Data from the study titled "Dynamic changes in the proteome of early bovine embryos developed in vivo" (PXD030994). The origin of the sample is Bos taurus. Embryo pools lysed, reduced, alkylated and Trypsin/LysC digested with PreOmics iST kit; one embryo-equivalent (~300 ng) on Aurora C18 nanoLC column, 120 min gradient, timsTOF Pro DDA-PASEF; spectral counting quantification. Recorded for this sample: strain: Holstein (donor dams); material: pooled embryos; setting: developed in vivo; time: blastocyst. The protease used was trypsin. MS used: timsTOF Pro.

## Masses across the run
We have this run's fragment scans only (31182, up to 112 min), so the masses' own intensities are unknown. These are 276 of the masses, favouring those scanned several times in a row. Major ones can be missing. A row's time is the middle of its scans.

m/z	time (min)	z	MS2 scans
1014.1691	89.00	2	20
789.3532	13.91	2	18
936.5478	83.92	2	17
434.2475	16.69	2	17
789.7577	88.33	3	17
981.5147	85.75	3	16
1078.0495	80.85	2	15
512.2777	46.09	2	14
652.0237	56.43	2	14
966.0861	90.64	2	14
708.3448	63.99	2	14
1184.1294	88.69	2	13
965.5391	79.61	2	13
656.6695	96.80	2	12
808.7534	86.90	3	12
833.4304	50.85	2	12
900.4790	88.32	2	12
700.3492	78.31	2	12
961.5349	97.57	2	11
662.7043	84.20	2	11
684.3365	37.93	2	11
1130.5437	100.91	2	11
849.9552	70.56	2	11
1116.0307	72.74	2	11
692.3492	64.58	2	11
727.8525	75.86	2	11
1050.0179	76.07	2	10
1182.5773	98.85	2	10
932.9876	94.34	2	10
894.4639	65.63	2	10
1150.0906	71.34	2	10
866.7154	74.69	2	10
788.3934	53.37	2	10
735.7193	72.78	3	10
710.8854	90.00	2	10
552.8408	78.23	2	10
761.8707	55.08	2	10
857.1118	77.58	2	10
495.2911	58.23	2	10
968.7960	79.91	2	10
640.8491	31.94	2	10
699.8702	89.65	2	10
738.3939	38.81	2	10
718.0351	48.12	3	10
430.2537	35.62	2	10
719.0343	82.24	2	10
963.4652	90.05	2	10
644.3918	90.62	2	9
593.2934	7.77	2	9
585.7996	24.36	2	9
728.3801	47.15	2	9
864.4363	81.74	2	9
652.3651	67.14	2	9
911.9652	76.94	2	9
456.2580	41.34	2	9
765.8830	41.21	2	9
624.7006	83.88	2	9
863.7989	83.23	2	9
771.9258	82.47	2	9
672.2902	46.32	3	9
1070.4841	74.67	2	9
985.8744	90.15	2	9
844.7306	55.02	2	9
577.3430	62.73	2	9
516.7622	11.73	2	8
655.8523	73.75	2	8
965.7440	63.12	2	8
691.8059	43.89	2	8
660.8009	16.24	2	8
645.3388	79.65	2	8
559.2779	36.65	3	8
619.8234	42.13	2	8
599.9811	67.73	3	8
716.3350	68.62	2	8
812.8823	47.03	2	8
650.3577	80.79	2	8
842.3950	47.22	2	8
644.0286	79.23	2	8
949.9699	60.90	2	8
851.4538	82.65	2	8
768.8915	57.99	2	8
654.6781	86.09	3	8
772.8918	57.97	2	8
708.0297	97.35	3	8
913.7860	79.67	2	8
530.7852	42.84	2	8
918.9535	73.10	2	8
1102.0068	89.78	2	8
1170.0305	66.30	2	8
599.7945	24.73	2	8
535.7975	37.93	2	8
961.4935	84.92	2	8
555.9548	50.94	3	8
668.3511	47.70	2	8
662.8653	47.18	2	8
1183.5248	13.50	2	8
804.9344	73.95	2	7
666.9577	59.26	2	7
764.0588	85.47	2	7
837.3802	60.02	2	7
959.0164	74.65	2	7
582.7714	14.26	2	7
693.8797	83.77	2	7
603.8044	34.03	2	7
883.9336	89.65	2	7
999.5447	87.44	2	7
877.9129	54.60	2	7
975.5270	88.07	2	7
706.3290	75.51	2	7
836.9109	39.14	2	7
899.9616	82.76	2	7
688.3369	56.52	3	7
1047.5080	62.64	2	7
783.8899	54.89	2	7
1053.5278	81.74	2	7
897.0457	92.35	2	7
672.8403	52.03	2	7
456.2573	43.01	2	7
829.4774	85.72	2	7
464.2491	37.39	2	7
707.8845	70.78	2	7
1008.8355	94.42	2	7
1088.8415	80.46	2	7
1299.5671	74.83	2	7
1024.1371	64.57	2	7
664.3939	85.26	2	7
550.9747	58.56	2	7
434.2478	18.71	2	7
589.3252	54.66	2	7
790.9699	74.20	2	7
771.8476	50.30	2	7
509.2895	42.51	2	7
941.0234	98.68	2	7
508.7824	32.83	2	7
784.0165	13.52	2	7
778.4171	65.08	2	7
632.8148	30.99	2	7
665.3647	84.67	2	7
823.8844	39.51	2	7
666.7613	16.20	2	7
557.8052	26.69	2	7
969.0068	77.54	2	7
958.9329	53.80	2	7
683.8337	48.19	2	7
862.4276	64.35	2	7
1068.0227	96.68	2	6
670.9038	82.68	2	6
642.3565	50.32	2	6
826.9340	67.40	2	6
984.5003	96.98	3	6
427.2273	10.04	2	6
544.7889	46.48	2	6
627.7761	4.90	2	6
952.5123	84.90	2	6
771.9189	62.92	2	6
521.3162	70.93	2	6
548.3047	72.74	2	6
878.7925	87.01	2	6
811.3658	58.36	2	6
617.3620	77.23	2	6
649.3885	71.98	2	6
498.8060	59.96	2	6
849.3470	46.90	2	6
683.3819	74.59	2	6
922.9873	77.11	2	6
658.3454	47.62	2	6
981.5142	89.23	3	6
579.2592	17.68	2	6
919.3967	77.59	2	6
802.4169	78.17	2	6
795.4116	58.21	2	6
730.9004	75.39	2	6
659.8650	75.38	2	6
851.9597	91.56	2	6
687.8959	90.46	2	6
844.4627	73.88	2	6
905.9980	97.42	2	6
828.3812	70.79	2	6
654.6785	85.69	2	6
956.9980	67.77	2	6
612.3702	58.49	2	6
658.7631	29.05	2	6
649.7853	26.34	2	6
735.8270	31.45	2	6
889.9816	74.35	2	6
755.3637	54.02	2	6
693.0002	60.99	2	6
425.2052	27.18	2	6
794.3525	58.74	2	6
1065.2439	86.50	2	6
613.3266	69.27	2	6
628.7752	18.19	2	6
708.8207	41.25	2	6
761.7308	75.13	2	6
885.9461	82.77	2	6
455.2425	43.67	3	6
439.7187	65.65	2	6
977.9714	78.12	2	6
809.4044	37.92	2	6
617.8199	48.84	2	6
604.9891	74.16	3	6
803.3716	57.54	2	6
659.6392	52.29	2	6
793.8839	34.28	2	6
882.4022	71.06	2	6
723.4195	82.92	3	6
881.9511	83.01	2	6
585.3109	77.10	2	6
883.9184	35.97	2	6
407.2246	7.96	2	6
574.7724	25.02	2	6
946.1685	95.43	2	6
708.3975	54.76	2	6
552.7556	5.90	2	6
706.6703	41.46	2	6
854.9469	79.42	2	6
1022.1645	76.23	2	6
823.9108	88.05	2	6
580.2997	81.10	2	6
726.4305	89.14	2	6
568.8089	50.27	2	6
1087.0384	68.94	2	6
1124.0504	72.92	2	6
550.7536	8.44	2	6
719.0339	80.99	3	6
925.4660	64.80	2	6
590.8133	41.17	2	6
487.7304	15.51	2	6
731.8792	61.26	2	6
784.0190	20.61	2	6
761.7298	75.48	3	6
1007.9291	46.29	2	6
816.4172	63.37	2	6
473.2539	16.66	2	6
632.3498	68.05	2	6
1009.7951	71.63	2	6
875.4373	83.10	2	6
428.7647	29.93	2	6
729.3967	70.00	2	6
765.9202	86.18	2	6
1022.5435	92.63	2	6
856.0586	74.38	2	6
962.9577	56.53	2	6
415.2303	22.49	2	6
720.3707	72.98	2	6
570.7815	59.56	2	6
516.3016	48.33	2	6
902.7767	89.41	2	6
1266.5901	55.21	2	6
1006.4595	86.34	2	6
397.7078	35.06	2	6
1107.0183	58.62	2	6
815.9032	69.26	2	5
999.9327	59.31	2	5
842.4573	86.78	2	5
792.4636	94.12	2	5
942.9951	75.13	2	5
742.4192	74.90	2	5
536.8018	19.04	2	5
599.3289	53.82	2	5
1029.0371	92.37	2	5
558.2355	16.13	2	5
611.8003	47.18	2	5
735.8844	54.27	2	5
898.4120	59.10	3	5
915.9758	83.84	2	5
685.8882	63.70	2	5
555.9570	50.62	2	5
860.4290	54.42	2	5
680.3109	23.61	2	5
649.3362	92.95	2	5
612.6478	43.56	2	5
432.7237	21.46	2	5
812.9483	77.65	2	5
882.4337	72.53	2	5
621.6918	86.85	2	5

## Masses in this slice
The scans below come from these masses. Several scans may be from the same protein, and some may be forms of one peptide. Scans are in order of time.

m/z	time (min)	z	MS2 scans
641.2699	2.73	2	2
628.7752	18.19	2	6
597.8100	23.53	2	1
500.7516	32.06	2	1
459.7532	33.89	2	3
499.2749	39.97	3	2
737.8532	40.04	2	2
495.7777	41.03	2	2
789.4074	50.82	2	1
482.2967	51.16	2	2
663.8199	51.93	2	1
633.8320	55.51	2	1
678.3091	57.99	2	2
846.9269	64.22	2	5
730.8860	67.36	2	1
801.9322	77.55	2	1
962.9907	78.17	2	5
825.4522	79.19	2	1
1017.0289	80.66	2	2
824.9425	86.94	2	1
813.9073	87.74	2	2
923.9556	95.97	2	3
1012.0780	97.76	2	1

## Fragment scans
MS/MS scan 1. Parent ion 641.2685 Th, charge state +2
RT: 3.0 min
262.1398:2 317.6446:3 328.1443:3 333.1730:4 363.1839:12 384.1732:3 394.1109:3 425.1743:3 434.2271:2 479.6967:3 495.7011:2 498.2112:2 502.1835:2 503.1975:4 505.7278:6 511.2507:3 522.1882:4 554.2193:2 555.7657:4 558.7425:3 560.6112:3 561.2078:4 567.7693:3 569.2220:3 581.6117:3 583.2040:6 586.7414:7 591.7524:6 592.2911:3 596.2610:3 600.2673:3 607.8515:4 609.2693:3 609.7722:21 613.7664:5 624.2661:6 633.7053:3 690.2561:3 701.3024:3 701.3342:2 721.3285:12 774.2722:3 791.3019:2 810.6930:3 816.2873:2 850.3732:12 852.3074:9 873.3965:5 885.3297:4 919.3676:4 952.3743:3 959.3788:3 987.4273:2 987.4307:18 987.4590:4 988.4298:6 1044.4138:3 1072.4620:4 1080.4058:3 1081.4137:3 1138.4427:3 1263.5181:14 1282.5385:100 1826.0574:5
Rank 1: M(+15.99)FHEETQTDK
Confidence: 99%
Alternative assignments: none
Protein: C-1-tetrahydrofolate synthase, cytoplasmic (MTHFD1, A4FUD0)
Matched peaks:
262.1398 → y2
363.1839 → y3
592.2911 → y5
721.3285 → y6
850.3732 → y7
987.4307 → y8
561.2078 → b4
690.2561 → b5
791.3019 → b6
919.3676 → b7
558.7425 → y9-H2O 2+
502.1835 → b8-NH3 2+
609.2693 → parent-CH4SO 2+
988.4298 → y8 isotope

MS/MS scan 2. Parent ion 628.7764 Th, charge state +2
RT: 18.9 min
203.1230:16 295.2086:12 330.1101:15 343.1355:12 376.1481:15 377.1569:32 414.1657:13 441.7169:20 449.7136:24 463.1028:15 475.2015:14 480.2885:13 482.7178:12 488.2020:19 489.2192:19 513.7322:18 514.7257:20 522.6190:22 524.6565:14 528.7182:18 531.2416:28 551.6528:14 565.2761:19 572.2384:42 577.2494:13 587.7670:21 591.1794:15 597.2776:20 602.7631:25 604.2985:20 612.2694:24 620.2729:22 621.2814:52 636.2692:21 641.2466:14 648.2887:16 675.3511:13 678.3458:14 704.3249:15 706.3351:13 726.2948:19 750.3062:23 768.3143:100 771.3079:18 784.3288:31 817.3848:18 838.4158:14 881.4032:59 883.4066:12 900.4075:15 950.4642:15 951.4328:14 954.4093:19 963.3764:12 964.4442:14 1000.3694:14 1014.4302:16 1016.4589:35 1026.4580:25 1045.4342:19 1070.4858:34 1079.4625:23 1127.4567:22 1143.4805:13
Rank 1: LDM(+15.99)LM(+15.99)ETESR
Confidence: 99%
Alternative assignments: none
Protein: Lysosomal alpha-glucosidase (GAA, Q9MYM4)
Matched peaks:
621.2814 → y5
768.3143 → y6
881.4032 → y7
514.7257 → y8 2+
1143.4805 → y9
572.2384 → y9 2+
376.1481 → b3
636.2692 → b5
750.3062 → y6-H2O
964.4442 → y8-CH4SO
1079.4625 → y9-CH4SO
620.2729 → parent-NH3 2+

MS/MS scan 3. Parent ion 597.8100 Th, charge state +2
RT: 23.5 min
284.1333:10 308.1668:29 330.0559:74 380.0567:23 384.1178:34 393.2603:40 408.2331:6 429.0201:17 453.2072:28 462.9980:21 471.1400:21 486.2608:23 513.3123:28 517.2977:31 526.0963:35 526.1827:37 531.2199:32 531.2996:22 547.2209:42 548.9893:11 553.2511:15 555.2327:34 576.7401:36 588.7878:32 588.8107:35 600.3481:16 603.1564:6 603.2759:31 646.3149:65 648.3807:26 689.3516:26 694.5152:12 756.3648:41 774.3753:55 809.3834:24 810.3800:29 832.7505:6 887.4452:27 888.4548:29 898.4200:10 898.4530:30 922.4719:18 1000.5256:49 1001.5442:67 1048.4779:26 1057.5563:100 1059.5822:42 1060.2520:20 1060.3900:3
Rank 1: HGILQVAGEDR
Confidence: 99%
Alternative assignments: none
Protein: Rho GTPase activating protein 8 (ARHGAP8, A0AAA9TH67)
Matched peaks:
646.3149 → y6
774.3753 → y7
887.4452 → y8
1000.5256 → y9
1057.5563 → y10
308.1668 → b3
648.3807 → b6
756.3648 → y7-H2O
531.2996 → b5-H2O
888.4548 → b9-NH3
588.8107 → parent-H2O 2+

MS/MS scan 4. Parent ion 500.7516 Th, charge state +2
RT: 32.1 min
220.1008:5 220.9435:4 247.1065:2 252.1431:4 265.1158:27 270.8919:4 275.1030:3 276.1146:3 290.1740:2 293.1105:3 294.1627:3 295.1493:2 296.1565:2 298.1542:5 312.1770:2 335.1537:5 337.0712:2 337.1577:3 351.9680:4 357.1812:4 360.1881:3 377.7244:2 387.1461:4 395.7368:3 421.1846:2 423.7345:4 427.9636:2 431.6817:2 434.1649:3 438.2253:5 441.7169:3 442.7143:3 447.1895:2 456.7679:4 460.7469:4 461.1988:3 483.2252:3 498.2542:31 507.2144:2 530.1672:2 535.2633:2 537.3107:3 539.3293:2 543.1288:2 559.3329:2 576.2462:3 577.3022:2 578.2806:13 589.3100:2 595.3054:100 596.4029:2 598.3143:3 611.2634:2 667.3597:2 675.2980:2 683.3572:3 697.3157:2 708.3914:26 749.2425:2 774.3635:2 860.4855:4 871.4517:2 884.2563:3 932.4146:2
Rank 1: EYLPWHR
Confidence: 99%
Alternative assignments: none
Protein: Glutamyl aminopeptidase (ENPEP, Q32LQ0)
Matched peaks:
312.1770 → y2
498.2542 → y3
595.3054 → y4
298.1542 → y4 2+
708.3914 → y5
871.4517 → y6
293.1105 → b2
294.1627 → y2-H2O
295.1493 → y2-NH3
578.2806 → y4-NH3
275.1030 → b2-H2O
265.1158 → a2

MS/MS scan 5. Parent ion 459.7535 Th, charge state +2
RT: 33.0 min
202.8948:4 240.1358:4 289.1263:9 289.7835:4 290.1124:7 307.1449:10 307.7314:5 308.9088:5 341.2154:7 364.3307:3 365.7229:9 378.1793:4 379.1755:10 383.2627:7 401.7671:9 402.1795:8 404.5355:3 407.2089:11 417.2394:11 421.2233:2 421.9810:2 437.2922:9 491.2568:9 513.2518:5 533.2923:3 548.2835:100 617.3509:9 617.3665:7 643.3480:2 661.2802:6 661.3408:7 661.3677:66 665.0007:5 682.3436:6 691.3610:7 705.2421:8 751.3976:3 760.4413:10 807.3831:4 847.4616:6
Rank 1: ASVLGLAC(+57.02)K
Confidence: 99%
Alternative assignments: none
Protein: Glutamyl aminopeptidase (ENPEP, Q32LQ0)
Matched peaks:
307.1449 → y2
378.1793 → y3
491.2568 → y4
548.2835 → y5
661.3677 → y6
760.4413 → y7
847.4616 → y8
290.1124 → y2-NH3
240.1358 → b3-H2O
383.2627 → int(VLGL)
402.1795 → int(GLAC(+57.02))

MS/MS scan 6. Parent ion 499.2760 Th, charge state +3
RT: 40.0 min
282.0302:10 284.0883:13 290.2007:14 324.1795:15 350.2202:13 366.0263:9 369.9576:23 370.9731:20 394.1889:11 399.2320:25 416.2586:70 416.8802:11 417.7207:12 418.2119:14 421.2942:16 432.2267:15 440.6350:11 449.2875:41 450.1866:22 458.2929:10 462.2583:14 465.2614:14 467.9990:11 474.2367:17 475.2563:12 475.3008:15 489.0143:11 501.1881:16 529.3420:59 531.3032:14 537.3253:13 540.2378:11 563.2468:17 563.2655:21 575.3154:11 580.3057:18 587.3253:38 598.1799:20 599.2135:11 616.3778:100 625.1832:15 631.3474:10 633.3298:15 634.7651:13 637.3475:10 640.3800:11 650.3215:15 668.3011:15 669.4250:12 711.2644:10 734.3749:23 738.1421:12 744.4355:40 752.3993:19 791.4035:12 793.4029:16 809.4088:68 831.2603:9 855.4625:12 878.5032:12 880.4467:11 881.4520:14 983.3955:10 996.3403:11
Rank 1: LVHVSSEGASLQLR
Confidence: 99%
Alternative assignments: none
Protein: Lysosomal alpha-glucosidase (GAA, Q9MYM4)
Matched peaks:
416.2586 → y3
529.3420 → y4
616.3778 → y5
744.4355 → y7
350.2202 → b3
449.2875 → b4
752.3993 → b7
809.4088 → b8
880.4467 → b9
399.2320 → y3-NH3
855.4625 → y8-H2O
633.3298 → y12-H2O 2+
734.3749 → b7-H2O
791.4035 → b8-H2O
421.2942 → a4

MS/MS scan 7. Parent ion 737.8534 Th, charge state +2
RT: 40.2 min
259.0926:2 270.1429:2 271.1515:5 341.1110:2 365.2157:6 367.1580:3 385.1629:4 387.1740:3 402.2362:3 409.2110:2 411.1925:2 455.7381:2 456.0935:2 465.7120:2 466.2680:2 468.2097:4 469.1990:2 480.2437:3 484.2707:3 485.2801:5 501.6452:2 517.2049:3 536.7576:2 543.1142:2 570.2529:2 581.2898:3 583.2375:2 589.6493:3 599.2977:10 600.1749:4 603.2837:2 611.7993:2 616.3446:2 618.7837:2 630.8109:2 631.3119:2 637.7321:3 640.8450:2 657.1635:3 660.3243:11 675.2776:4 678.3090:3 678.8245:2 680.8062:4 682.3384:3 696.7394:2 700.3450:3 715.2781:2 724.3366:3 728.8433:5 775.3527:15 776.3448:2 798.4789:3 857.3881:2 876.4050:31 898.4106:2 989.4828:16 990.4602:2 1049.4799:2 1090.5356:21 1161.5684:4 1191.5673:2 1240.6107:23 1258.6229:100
Rank 1: TDPATLTDEEINR
Confidence: 99%
Alternative assignments: none
Protein: C-1-tetrahydrofolate synthase, cytoplasmic (MTHFD1, A4FUD0)
Matched peaks:
402.2362 → y3
660.3243 → y5
775.3527 → y6
876.4050 → y7
989.4828 → y8
1090.5356 → y9
1161.5684 → y10
581.2898 → y10 2+
1258.6229 → y11
385.1629 → b4
599.2977 → b6
700.3450 → b7
271.1515 → y2-H2O
536.7576 → y9-H2O 2+
1240.6107 → y11-H2O
678.3090 → y12-H2O 2+
678.8245 → y12-NH3 2+
367.1580 → b4-H2O
468.2097 → b5-H2O
682.3384 → b7-H2O
728.8433 → parent-H2O 2+
259.0926 → int(EE)
270.1429 → int(PAT)
484.2707 → int(PATLT)

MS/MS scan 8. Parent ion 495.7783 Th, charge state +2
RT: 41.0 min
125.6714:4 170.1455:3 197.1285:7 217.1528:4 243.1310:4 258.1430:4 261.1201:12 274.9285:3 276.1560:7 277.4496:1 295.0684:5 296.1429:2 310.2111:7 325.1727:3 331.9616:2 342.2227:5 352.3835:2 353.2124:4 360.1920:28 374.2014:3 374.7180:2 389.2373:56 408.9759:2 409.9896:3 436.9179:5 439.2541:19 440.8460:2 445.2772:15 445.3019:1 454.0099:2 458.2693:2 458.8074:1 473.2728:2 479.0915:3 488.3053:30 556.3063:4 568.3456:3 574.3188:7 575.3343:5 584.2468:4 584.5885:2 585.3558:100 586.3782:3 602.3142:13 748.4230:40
Rank 1: ELYPVIEK
Confidence: 99%
Alternative assignments: none
Protein: Glutamyl aminopeptidase (ENPEP, Q32LQ0)
Matched peaks:
276.1560 → y2
389.2373 → y3
488.3053 → y4
585.3558 → y5
748.4230 → y6
374.7180 → y6 2+
243.1310 → b2
602.3142 → b5
258.1430 → y2-H2O
574.3188 → a5
197.1285 → int(PV)
261.1201 → int(YP)
310.2111 → int(PVI)
360.1920 → int(YPV)
439.2541 → int(PVIE)
473.2728 → int(LYPV)

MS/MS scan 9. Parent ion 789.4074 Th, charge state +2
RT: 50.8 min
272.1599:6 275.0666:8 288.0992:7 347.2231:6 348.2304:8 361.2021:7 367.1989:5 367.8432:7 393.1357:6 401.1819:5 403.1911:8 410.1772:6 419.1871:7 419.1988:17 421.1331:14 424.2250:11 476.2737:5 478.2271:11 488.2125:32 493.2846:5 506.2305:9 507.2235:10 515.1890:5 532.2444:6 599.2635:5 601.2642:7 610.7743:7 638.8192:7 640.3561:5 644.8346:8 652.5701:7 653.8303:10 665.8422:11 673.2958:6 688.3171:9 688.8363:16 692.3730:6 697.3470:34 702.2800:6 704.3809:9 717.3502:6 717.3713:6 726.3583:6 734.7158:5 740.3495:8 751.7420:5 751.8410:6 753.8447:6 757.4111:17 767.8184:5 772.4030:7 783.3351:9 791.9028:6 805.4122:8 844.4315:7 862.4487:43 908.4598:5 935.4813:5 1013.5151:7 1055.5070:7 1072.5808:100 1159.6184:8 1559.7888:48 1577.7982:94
Rank 1: LASM(+15.99)SPIGTDLETVK
Confidence: 99%
Alternative assignments: none
Protein: Dystonin (DST, A0AAA9SCC2)
Matched peaks:
476.2737 → y4
704.3809 → y6
862.4487 → y8
1072.5808 → y10
1159.6184 → y11
653.8303 → y12 2+
697.3470 → y13 2+
272.1599 → b3
419.1988 → b4
506.2305 → b5
844.4315 → y8-H2O
688.8363 → y13-NH3 2+
401.1819 → b4-H2O
488.2125 → b5-H2O
757.4111 → parent-CH4SO 2+
1577.7982 → parent

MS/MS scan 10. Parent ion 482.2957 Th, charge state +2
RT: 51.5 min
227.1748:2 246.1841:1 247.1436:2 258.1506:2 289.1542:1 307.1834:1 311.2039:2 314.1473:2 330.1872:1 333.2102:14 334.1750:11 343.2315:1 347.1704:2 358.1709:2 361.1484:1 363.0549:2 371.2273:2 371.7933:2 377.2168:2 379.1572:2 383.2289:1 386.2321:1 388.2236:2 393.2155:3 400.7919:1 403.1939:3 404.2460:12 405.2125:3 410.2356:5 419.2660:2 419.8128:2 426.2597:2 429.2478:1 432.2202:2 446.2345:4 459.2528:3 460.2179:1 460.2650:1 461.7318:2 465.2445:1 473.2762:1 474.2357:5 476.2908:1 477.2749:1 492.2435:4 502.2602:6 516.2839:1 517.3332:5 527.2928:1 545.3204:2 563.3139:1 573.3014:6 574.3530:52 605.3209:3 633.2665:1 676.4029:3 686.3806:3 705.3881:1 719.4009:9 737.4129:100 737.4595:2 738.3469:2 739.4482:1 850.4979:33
Rank 1: LLYGLASVK
Confidence: 99%
Alternative assignments: none
Protein: Glutamyl aminopeptidase (ENPEP, Q32LQ0)
Matched peaks:
246.1841 → y2
333.2102 → y3
404.2460 → y4
517.3332 → y5
574.3530 → y6
737.4129 → y7
850.4979 → y8
227.1748 → b2
386.2321 → y4-H2O
719.4009 → y7-H2O
429.2478 → b4-H2O
334.1750 → int(LYG)
371.2273 → int(LASV)
405.2125 → int(YGLA)

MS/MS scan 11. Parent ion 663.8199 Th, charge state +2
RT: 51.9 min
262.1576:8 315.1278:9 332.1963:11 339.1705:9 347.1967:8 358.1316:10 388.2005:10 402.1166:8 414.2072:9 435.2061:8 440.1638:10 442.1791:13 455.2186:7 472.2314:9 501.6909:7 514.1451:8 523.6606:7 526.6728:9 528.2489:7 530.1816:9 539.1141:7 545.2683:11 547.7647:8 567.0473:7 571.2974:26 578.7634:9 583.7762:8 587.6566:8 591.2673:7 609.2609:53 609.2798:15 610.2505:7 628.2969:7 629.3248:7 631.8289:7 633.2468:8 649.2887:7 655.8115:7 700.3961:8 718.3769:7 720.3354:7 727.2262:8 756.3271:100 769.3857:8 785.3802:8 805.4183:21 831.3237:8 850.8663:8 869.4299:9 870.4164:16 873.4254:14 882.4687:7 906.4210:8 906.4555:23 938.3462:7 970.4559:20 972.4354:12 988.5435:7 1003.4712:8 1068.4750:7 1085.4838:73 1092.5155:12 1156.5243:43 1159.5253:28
Rank 1: AVADTLFEM(+15.99)ASR
Confidence: 99%
Alternative assignments: none
Protein: Ribosomal RNA processing 1 (RRP1, Q148H9)
Matched peaks:
609.2609 → y5
756.3271 → y6
435.2061 → y7 2+
970.4559 → y8
1085.4838 → y9
1156.5243 → y10
578.7634 → y10 2+
628.2969 → y11 2+
571.2974 → b6
718.3769 → b7
805.4183 → y7-CH4SO
906.4555 → y8-CH4SO
1092.5155 → y10-CH4SO

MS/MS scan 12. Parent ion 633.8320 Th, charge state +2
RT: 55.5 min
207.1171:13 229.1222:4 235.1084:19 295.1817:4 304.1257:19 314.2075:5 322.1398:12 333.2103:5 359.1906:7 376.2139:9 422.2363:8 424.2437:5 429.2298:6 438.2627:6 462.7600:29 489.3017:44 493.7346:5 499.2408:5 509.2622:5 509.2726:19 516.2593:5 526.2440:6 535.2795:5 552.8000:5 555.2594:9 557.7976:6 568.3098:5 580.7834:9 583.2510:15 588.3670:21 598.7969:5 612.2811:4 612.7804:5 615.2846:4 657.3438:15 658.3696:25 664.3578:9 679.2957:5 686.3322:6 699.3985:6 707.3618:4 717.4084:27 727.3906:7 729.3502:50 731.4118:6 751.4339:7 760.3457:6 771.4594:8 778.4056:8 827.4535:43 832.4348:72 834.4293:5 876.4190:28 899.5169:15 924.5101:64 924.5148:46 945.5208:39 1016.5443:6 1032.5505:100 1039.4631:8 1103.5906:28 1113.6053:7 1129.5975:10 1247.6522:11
Rank 1: YASLDEVLQTK
Confidence: 99%
Alternative assignments: none
Protein: Pleckstrin homology and RhoGEF domain containing G3 (PLEKHG3, A0A3Q1LML1)
Matched peaks:
376.2139 → y3
489.3017 → y4
588.3670 → y5
717.4084 → y6
832.4348 → y7
945.5208 → y8
1032.5505 → y9
1103.5906 → y10
235.1084 → b2
322.1398 → b3
679.2957 → b6
359.1906 → y3-NH3
699.3985 → y6-H2O
304.1257 → b3-H2O
760.3457 → b7-H2O

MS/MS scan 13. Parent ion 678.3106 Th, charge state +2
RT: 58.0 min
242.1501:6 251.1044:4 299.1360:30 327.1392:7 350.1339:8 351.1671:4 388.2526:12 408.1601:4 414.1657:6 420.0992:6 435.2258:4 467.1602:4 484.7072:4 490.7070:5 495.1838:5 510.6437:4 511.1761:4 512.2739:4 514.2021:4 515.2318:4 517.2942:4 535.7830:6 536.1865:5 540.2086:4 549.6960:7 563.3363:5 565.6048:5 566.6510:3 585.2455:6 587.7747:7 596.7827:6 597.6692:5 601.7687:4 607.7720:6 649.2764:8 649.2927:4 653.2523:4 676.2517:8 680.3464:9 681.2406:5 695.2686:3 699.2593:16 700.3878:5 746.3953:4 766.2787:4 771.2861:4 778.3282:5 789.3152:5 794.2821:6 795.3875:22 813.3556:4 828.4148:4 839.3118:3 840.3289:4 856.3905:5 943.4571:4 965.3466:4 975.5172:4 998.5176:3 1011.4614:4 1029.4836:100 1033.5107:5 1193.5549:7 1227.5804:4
Rank 1: YYSFDYEGIAK
Confidence: 99%
Alternative assignments: none
Protein: Ectonucleotide pyrophosphatase/phosphodiesterase family member 1 (ENPP1, F1MNS5)
Matched peaks:
388.2526 → y4
517.2942 → y5
795.3875 → y7
1029.4836 → y9
596.7827 → y10 2+
327.1392 → b2
414.1657 → b3
676.2517 → b5
839.3118 → b6
1011.4614 → y9-H2O
587.7747 → y10-H2O 2+
299.1360 → a2
242.1501 → int(GIA)
350.1339 → int(SFD)

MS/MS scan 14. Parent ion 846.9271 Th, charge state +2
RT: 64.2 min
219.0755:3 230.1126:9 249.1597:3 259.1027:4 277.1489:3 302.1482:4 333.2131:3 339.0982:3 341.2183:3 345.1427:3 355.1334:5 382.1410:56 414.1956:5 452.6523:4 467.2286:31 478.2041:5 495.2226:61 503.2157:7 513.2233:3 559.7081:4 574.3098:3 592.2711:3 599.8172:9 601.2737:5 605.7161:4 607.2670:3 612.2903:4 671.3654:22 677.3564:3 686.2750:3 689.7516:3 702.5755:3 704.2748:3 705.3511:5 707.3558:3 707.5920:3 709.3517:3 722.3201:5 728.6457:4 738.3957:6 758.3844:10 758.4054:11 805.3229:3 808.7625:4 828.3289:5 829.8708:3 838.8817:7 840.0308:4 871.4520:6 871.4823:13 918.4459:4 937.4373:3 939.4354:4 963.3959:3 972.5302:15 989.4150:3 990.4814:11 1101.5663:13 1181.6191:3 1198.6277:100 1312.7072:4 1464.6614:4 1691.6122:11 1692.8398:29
Rank 1: AM(+15.99)YLPETLSPADQLK
Confidence: 99%
Alternative assignments: none
Protein: Mitochondrial proton/calcium exchanger protein (LETM1, Q0VCA3)
Matched peaks:
574.3098 → y5
671.3654 → y6
758.4054 → y7
871.4823 → y8
972.5302 → y9
1101.5663 → y10
1198.6277 → y11
599.8172 → y11 2+
219.0755 → b2
382.1410 → b3
495.2226 → b4
592.2711 → b5
1181.6191 → y11-NH3
871.4520 → b8-CH4SO
467.2286 → a4
1692.8398 → parent

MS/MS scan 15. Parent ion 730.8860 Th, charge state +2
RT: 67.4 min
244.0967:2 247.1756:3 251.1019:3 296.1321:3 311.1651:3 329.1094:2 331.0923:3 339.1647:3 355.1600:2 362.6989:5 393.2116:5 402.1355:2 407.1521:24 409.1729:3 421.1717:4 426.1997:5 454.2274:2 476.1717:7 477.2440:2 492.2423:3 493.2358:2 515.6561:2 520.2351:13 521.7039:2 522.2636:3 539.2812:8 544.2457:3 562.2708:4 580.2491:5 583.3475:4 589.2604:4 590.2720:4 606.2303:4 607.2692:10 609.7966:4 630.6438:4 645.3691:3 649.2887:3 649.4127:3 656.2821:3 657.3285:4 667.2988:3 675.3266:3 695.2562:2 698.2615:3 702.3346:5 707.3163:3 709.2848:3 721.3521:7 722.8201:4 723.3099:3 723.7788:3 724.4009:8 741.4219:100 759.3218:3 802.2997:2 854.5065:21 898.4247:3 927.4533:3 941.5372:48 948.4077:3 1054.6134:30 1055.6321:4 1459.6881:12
Rank 1: YDQLSIPQEVLR
Confidence: 90%
Alternative assignments: none
Protein: Rho GTPase activating protein 8 (ARHGAP8, A0AAA9TH67)
Matched peaks:
741.4219 → y6
854.5065 → y7
941.5372 → y8
1054.6134 → y9
407.1521 → b3
520.2351 → b4
607.2692 → b5
724.4009 → y6-NH3
362.6989 → y6-NH3 2+
589.2604 → b5-H2O
702.3346 → b6-H2O
927.4533 → b8-H2O
251.1019 → a2
492.2423 → a4
355.1600 → int(PQE)
454.2274 → int(PQEV)

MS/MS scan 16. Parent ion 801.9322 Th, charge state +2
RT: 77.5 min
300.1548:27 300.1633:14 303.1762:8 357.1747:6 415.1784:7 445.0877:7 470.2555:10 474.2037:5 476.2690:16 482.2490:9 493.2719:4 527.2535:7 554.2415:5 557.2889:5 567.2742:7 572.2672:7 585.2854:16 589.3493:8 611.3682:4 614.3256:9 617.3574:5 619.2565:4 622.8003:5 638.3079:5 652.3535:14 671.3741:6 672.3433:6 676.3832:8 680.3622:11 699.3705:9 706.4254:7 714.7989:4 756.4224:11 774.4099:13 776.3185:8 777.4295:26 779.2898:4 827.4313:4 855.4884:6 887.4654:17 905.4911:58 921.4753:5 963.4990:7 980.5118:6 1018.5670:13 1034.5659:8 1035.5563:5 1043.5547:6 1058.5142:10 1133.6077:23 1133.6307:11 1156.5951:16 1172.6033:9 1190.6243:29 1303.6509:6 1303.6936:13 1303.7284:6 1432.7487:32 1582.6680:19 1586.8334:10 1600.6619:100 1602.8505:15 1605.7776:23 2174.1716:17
Rank 1: GIELGDIQTSIESIK
Confidence: 99%
Alternative assignments: none
Protein: Oxysterol-binding protein (OSBPL8, A0A3Q1LU41)
Matched peaks:
476.2690 → y4
589.3493 → y5
676.3832 → y6
777.4295 → y7
905.4911 → y8
1018.5670 → y9
1133.6077 → y10
1190.6243 → y11
1303.6936 → y12
652.3535 → y12 2+
1432.7487 → y13
300.1548 → b3
470.2555 → b5
585.2854 → b6
887.4654 → y8-H2O
1172.6033 → y11-H2O
567.2742 → b6-H2O
680.3622 → b7-H2O
557.2889 → a6
1602.8505 → parent
357.1747 → int(DIQ)
415.1784 → int(ELGD)

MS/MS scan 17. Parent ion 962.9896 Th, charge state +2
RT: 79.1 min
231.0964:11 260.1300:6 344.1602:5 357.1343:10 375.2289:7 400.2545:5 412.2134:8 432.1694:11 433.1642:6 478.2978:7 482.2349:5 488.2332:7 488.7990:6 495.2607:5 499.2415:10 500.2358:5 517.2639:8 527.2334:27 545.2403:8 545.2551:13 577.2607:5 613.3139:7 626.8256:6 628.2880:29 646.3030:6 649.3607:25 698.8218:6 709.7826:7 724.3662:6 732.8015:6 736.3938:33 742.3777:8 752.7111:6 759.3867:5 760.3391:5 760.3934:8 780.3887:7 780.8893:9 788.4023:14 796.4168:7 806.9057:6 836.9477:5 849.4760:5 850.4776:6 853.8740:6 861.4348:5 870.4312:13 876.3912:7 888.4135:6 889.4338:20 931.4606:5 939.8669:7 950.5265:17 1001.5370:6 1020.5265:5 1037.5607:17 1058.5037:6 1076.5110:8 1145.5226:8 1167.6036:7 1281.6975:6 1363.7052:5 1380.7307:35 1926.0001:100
Rank 1: SETGGITLESTLSGNAFLK
Confidence: 99%
Alternative assignments: none
Protein: Glutamyl aminopeptidase (ENPEP, Q32LQ0)
Matched peaks:
478.2978 → y4
649.3607 → y6
736.3938 → y7
849.4760 → y8
950.5265 → y9
1037.5607 → y10
1380.7307 → y13
432.1694 → b5
545.2551 → b6
646.3030 → b7
759.3867 → b8
888.4135 → b9
1076.5110 → b11
1020.5265 → y10-NH3
1363.7052 → y13-NH3
357.1343 → b4-H2O
628.2880 → b7-H2O
870.4312 → b9-H2O
1058.5037 → b11-H2O
850.4776 → y8 isotope

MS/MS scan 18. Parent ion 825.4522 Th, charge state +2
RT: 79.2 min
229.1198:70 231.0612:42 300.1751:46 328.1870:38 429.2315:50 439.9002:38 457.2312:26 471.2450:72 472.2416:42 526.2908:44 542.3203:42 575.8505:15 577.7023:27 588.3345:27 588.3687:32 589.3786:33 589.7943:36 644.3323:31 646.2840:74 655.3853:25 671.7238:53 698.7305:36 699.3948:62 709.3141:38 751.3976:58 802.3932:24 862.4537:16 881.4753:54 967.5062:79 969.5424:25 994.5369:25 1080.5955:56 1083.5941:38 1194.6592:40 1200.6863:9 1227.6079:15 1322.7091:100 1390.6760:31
Rank 1: VEVELLSYETQVLK
Confidence: 90%
Alternative assignments: none
Protein: Dystonin (DST, A0AAA9SCC2)
Matched peaks:
588.3687 → y5
967.5062 → y8
1080.5955 → y9
1322.7091 → y11
229.1198 → b2
328.1870 → b3
457.2312 → b4
699.3948 → y6-H2O
862.4537 → y7-H2O
588.3345 → y10-H2O 2+
429.2315 → a4
471.2450 → int(EVEL)

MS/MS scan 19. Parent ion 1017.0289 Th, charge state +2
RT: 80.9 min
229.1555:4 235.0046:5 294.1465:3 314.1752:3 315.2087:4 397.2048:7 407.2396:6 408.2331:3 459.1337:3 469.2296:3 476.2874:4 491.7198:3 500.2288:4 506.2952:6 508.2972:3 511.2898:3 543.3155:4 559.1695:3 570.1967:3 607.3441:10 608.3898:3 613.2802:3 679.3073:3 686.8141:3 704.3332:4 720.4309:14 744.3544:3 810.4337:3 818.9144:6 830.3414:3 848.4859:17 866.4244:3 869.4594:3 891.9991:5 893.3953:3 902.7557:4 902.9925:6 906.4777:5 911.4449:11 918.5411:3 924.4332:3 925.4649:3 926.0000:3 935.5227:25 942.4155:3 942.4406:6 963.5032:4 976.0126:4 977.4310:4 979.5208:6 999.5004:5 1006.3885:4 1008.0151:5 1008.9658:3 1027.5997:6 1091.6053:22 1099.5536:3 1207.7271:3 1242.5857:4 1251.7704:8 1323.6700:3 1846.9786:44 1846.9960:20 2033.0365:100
Rank 1: GEPISTEDLGVSGALTVLM(+15.99)K
Confidence: 99%
Alternative assignments: none
Protein: C-1-tetrahydrofolate synthase, cytoplasmic (MTHFD1, A4FUD0)
Matched peaks:
294.1465 → y2
407.2396 → y3
506.2952 → y4
607.3441 → y5
720.4309 → y6
848.4859 → y8
935.5227 → y9
1091.6053 → y11
818.9144 → y16 2+
1846.9786 → y18
397.2048 → b4
942.4406 → b9
1242.5857 → b13
979.5208 → y19-H2O 2+
924.4332 → b9-H2O
1008.0151 → parent-H2O 2+
2033.0365 → parent

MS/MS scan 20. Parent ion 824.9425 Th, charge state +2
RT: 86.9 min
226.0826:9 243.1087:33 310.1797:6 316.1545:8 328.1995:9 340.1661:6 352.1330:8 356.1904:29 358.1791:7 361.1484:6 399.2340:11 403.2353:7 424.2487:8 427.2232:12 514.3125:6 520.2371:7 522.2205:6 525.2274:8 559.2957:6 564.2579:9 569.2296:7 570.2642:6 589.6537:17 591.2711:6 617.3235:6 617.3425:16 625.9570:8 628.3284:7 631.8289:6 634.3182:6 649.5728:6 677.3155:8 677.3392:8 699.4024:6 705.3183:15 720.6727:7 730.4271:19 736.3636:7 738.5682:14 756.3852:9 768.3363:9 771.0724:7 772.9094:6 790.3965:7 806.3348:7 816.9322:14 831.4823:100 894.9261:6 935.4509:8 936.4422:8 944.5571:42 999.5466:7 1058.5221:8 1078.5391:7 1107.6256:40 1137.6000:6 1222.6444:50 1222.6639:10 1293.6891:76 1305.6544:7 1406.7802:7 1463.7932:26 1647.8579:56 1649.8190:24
Rank 1: NAGIADYLTIEELVK
Confidence: 99%
Alternative assignments: none
Protein: Alpha-L-fucosidase (FUCA2, F1N5H2)
Matched peaks:
617.3425 → y5
730.4271 → y6
831.4823 → y7
944.5571 → y8
1107.6256 → y9
1222.6639 → y10
1293.6891 → y11
1406.7802 → y12
1463.7932 → y13
243.1087 → b3
356.1904 → b4
427.2232 → b5
705.3183 → b7
226.0826 → b3-NH3
525.2274 → b6-NH3
328.1995 → a4
399.2340 → a5

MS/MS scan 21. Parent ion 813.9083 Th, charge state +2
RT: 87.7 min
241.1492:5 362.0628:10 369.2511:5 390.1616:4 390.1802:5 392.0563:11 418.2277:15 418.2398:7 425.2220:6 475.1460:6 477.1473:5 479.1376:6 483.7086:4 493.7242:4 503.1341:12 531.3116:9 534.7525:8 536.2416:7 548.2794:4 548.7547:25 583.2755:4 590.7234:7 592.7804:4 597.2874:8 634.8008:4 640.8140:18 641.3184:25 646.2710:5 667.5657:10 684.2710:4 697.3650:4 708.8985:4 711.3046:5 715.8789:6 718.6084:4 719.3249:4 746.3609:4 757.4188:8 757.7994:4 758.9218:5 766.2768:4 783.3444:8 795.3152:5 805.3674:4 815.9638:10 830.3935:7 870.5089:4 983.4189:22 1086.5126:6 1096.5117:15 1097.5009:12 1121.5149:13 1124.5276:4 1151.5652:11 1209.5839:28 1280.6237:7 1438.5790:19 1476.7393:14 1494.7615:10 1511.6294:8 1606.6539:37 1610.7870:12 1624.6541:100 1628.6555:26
Rank 1: EHM(+15.99)GNVVEALIALTN
Confidence: 99%
Alternative assignments: none
Protein: LOC100138230 protein (LOC100138230, A6QQ09)
Matched peaks:
418.2277 → y4
531.3116 → y5
684.2710 → b6
783.3444 → b7
983.4189 → b9
1096.5117 → b10
548.7547 → b10 2+
1209.5839 → b11
1280.6237 → b12
640.8140 → b12 2+
697.3650 → b13 2+
1494.7615 → b14
483.7086 → b9-NH3 2+
1476.7393 → b14-H2O
641.3184 → b12 2+ isotope

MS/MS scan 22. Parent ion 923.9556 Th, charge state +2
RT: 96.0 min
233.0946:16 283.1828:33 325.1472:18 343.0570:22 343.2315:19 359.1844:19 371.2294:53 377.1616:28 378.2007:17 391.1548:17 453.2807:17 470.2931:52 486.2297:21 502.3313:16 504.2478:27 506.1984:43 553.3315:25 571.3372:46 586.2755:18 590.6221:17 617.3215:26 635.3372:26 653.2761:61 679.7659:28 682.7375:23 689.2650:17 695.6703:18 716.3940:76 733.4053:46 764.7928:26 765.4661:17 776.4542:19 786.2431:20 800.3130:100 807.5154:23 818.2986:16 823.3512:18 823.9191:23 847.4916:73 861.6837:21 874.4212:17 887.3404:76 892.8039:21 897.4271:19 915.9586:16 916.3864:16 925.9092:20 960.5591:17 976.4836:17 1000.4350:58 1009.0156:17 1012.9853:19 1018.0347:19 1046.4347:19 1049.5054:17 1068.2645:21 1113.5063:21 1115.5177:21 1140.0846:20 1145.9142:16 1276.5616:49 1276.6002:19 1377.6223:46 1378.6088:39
Rank 1: VISAVTYIISM(+15.99)FEDDK
Confidence: 99%
Alternative assignments: none
Protein: Glutamyl aminopeptidase (ENPEP, Q32LQ0)
Matched peaks:
377.1616 → y3
506.1984 → y4
653.2761 → y5
800.3130 → y6
887.3404 → y7
1000.4350 → y8
1113.5063 → y9
1276.5616 → y10
1377.6223 → y11
874.4212 → y15 2+
371.2294 → b4
470.2931 → b5
571.3372 → b6
847.4916 → b8
960.5591 → b9
1049.5054 → y9-CH4SO
553.3315 → b6-H2O
716.3940 → b7-H2O
343.2315 → a4
378.2007 → int(TYI)

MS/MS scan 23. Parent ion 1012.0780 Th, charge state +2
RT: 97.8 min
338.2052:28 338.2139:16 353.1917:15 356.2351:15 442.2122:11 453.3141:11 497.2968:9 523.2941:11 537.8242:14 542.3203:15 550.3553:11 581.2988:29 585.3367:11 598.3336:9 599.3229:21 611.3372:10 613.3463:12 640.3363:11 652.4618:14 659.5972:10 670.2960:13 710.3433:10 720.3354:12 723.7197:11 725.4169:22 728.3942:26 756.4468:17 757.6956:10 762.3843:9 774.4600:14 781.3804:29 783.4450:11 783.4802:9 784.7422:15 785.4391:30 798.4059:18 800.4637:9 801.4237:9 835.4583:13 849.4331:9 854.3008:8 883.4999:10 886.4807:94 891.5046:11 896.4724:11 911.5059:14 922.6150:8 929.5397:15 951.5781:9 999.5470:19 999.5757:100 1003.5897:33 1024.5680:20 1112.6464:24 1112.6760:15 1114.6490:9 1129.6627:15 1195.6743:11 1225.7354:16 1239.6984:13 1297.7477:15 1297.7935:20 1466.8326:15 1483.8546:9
Rank 1: QLLWGEALLITPVLEAEK
Confidence: 90%
Alternative assignments: none
Protein: Lysosomal alpha-glucosidase (GAA, Q9MYM4)
Matched peaks:
785.4391 → y7
886.4807 → y8
999.5757 → y9
1112.6464 → y10
1225.7354 → y11
891.5046 → y16 2+
598.3336 → b5
798.4059 → b7
911.5059 → b8
1024.5680 → b9
338.2052 → b3-NH3
523.2941 → b4-H2O
581.2988 → b5-NH3
710.3433 → b6-NH3
781.3804 → b7-NH3
883.4999 → a8

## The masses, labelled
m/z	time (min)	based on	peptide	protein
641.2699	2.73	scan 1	M(+15.99)FHEETQTDK	MTHFD1
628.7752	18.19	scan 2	LDM(+15.99)LM(+15.99)ETESR	GAA
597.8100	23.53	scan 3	HGILQVAGEDR	ARHGAP8
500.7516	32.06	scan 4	EYLPWHR	ENPEP
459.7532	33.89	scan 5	ASVLGLAC(+57.02)K	ENPEP
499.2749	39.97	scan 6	LVHVSSEGASLQLR	GAA
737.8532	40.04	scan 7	TDPATLTDEEINR	MTHFD1
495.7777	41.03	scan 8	ELYPVIEK	ENPEP
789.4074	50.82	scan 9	LASM(+15.99)SPIGTDLETVK	DST
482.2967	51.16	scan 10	LLYGLASVK	ENPEP
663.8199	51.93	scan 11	AVADTLFEM(+15.99)ASR	RRP1
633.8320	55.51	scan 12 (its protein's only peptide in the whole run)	YASLDEVLQTK	PLEKHG3 (rests on one peptide)
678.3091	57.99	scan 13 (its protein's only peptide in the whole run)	YYSFDYEGIAK	ENPP1 (rests on one peptide)
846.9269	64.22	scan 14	AM(+15.99)YLPETLSPADQLK	LETM1
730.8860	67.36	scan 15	YDQLSIPQEVLR	ARHGAP8
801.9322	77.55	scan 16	GIELGDIQTSIESIK	OSBPL8
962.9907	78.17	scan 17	SETGGITLESTLSGNAFLK	ENPEP
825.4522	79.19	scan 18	VEVELLSYETQVLK	DST
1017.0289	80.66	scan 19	GEPISTEDLGVSGALTVLM(+15.99)K	MTHFD1
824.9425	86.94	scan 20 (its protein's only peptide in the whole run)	NAGIADYLTIEELVK	FUCA2 (rests on one peptide)
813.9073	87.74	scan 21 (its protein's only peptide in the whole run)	EHM(+15.99)GNVVEALIALTN	LOC100138230 protein (A6QQ09) (rests on one peptide)
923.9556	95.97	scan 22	VISAVTYIISM(+15.99)FEDDK	ENPEP
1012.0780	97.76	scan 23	QLLWGEALLITPVLEAEK	GAA

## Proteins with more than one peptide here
- Scans 1, 7 and 19: 3 peptides of C-1-tetrahydrofolate synthase, cytoplasmic (MTHFD1, A4FUD0). These scans cover residues 464-473, 505-517 and 597-616 of its 935 residues.
- Scans 2, 6 and 23: 3 peptides of Lysosomal alpha-glucosidase (GAA, Q9MYM4). These scans cover residues 156-165, 730-747 and 874-887 of its 937 residues.
- Scans 3 and 15: 2 peptides of Rho GTPase activating protein 8 (ARHGAP8, A0AAA9TH67). These scans cover residues 123-133 and 254-265 of its 544 residues.
- Scans 4, 5, 8, 10, 17 and 22: 6 peptides of Glutamyl aminopeptidase (ENPEP, Q32LQ0). These scans cover residues 601-619, 689-719, 747-755 and 820-828 of its 956 residues.
- Scans 9 and 18: 2 peptides of Dystonin (DST, A0AAA9SCC2). These scans cover residues 5820-5833 and 6372-6386 of its 7665 residues.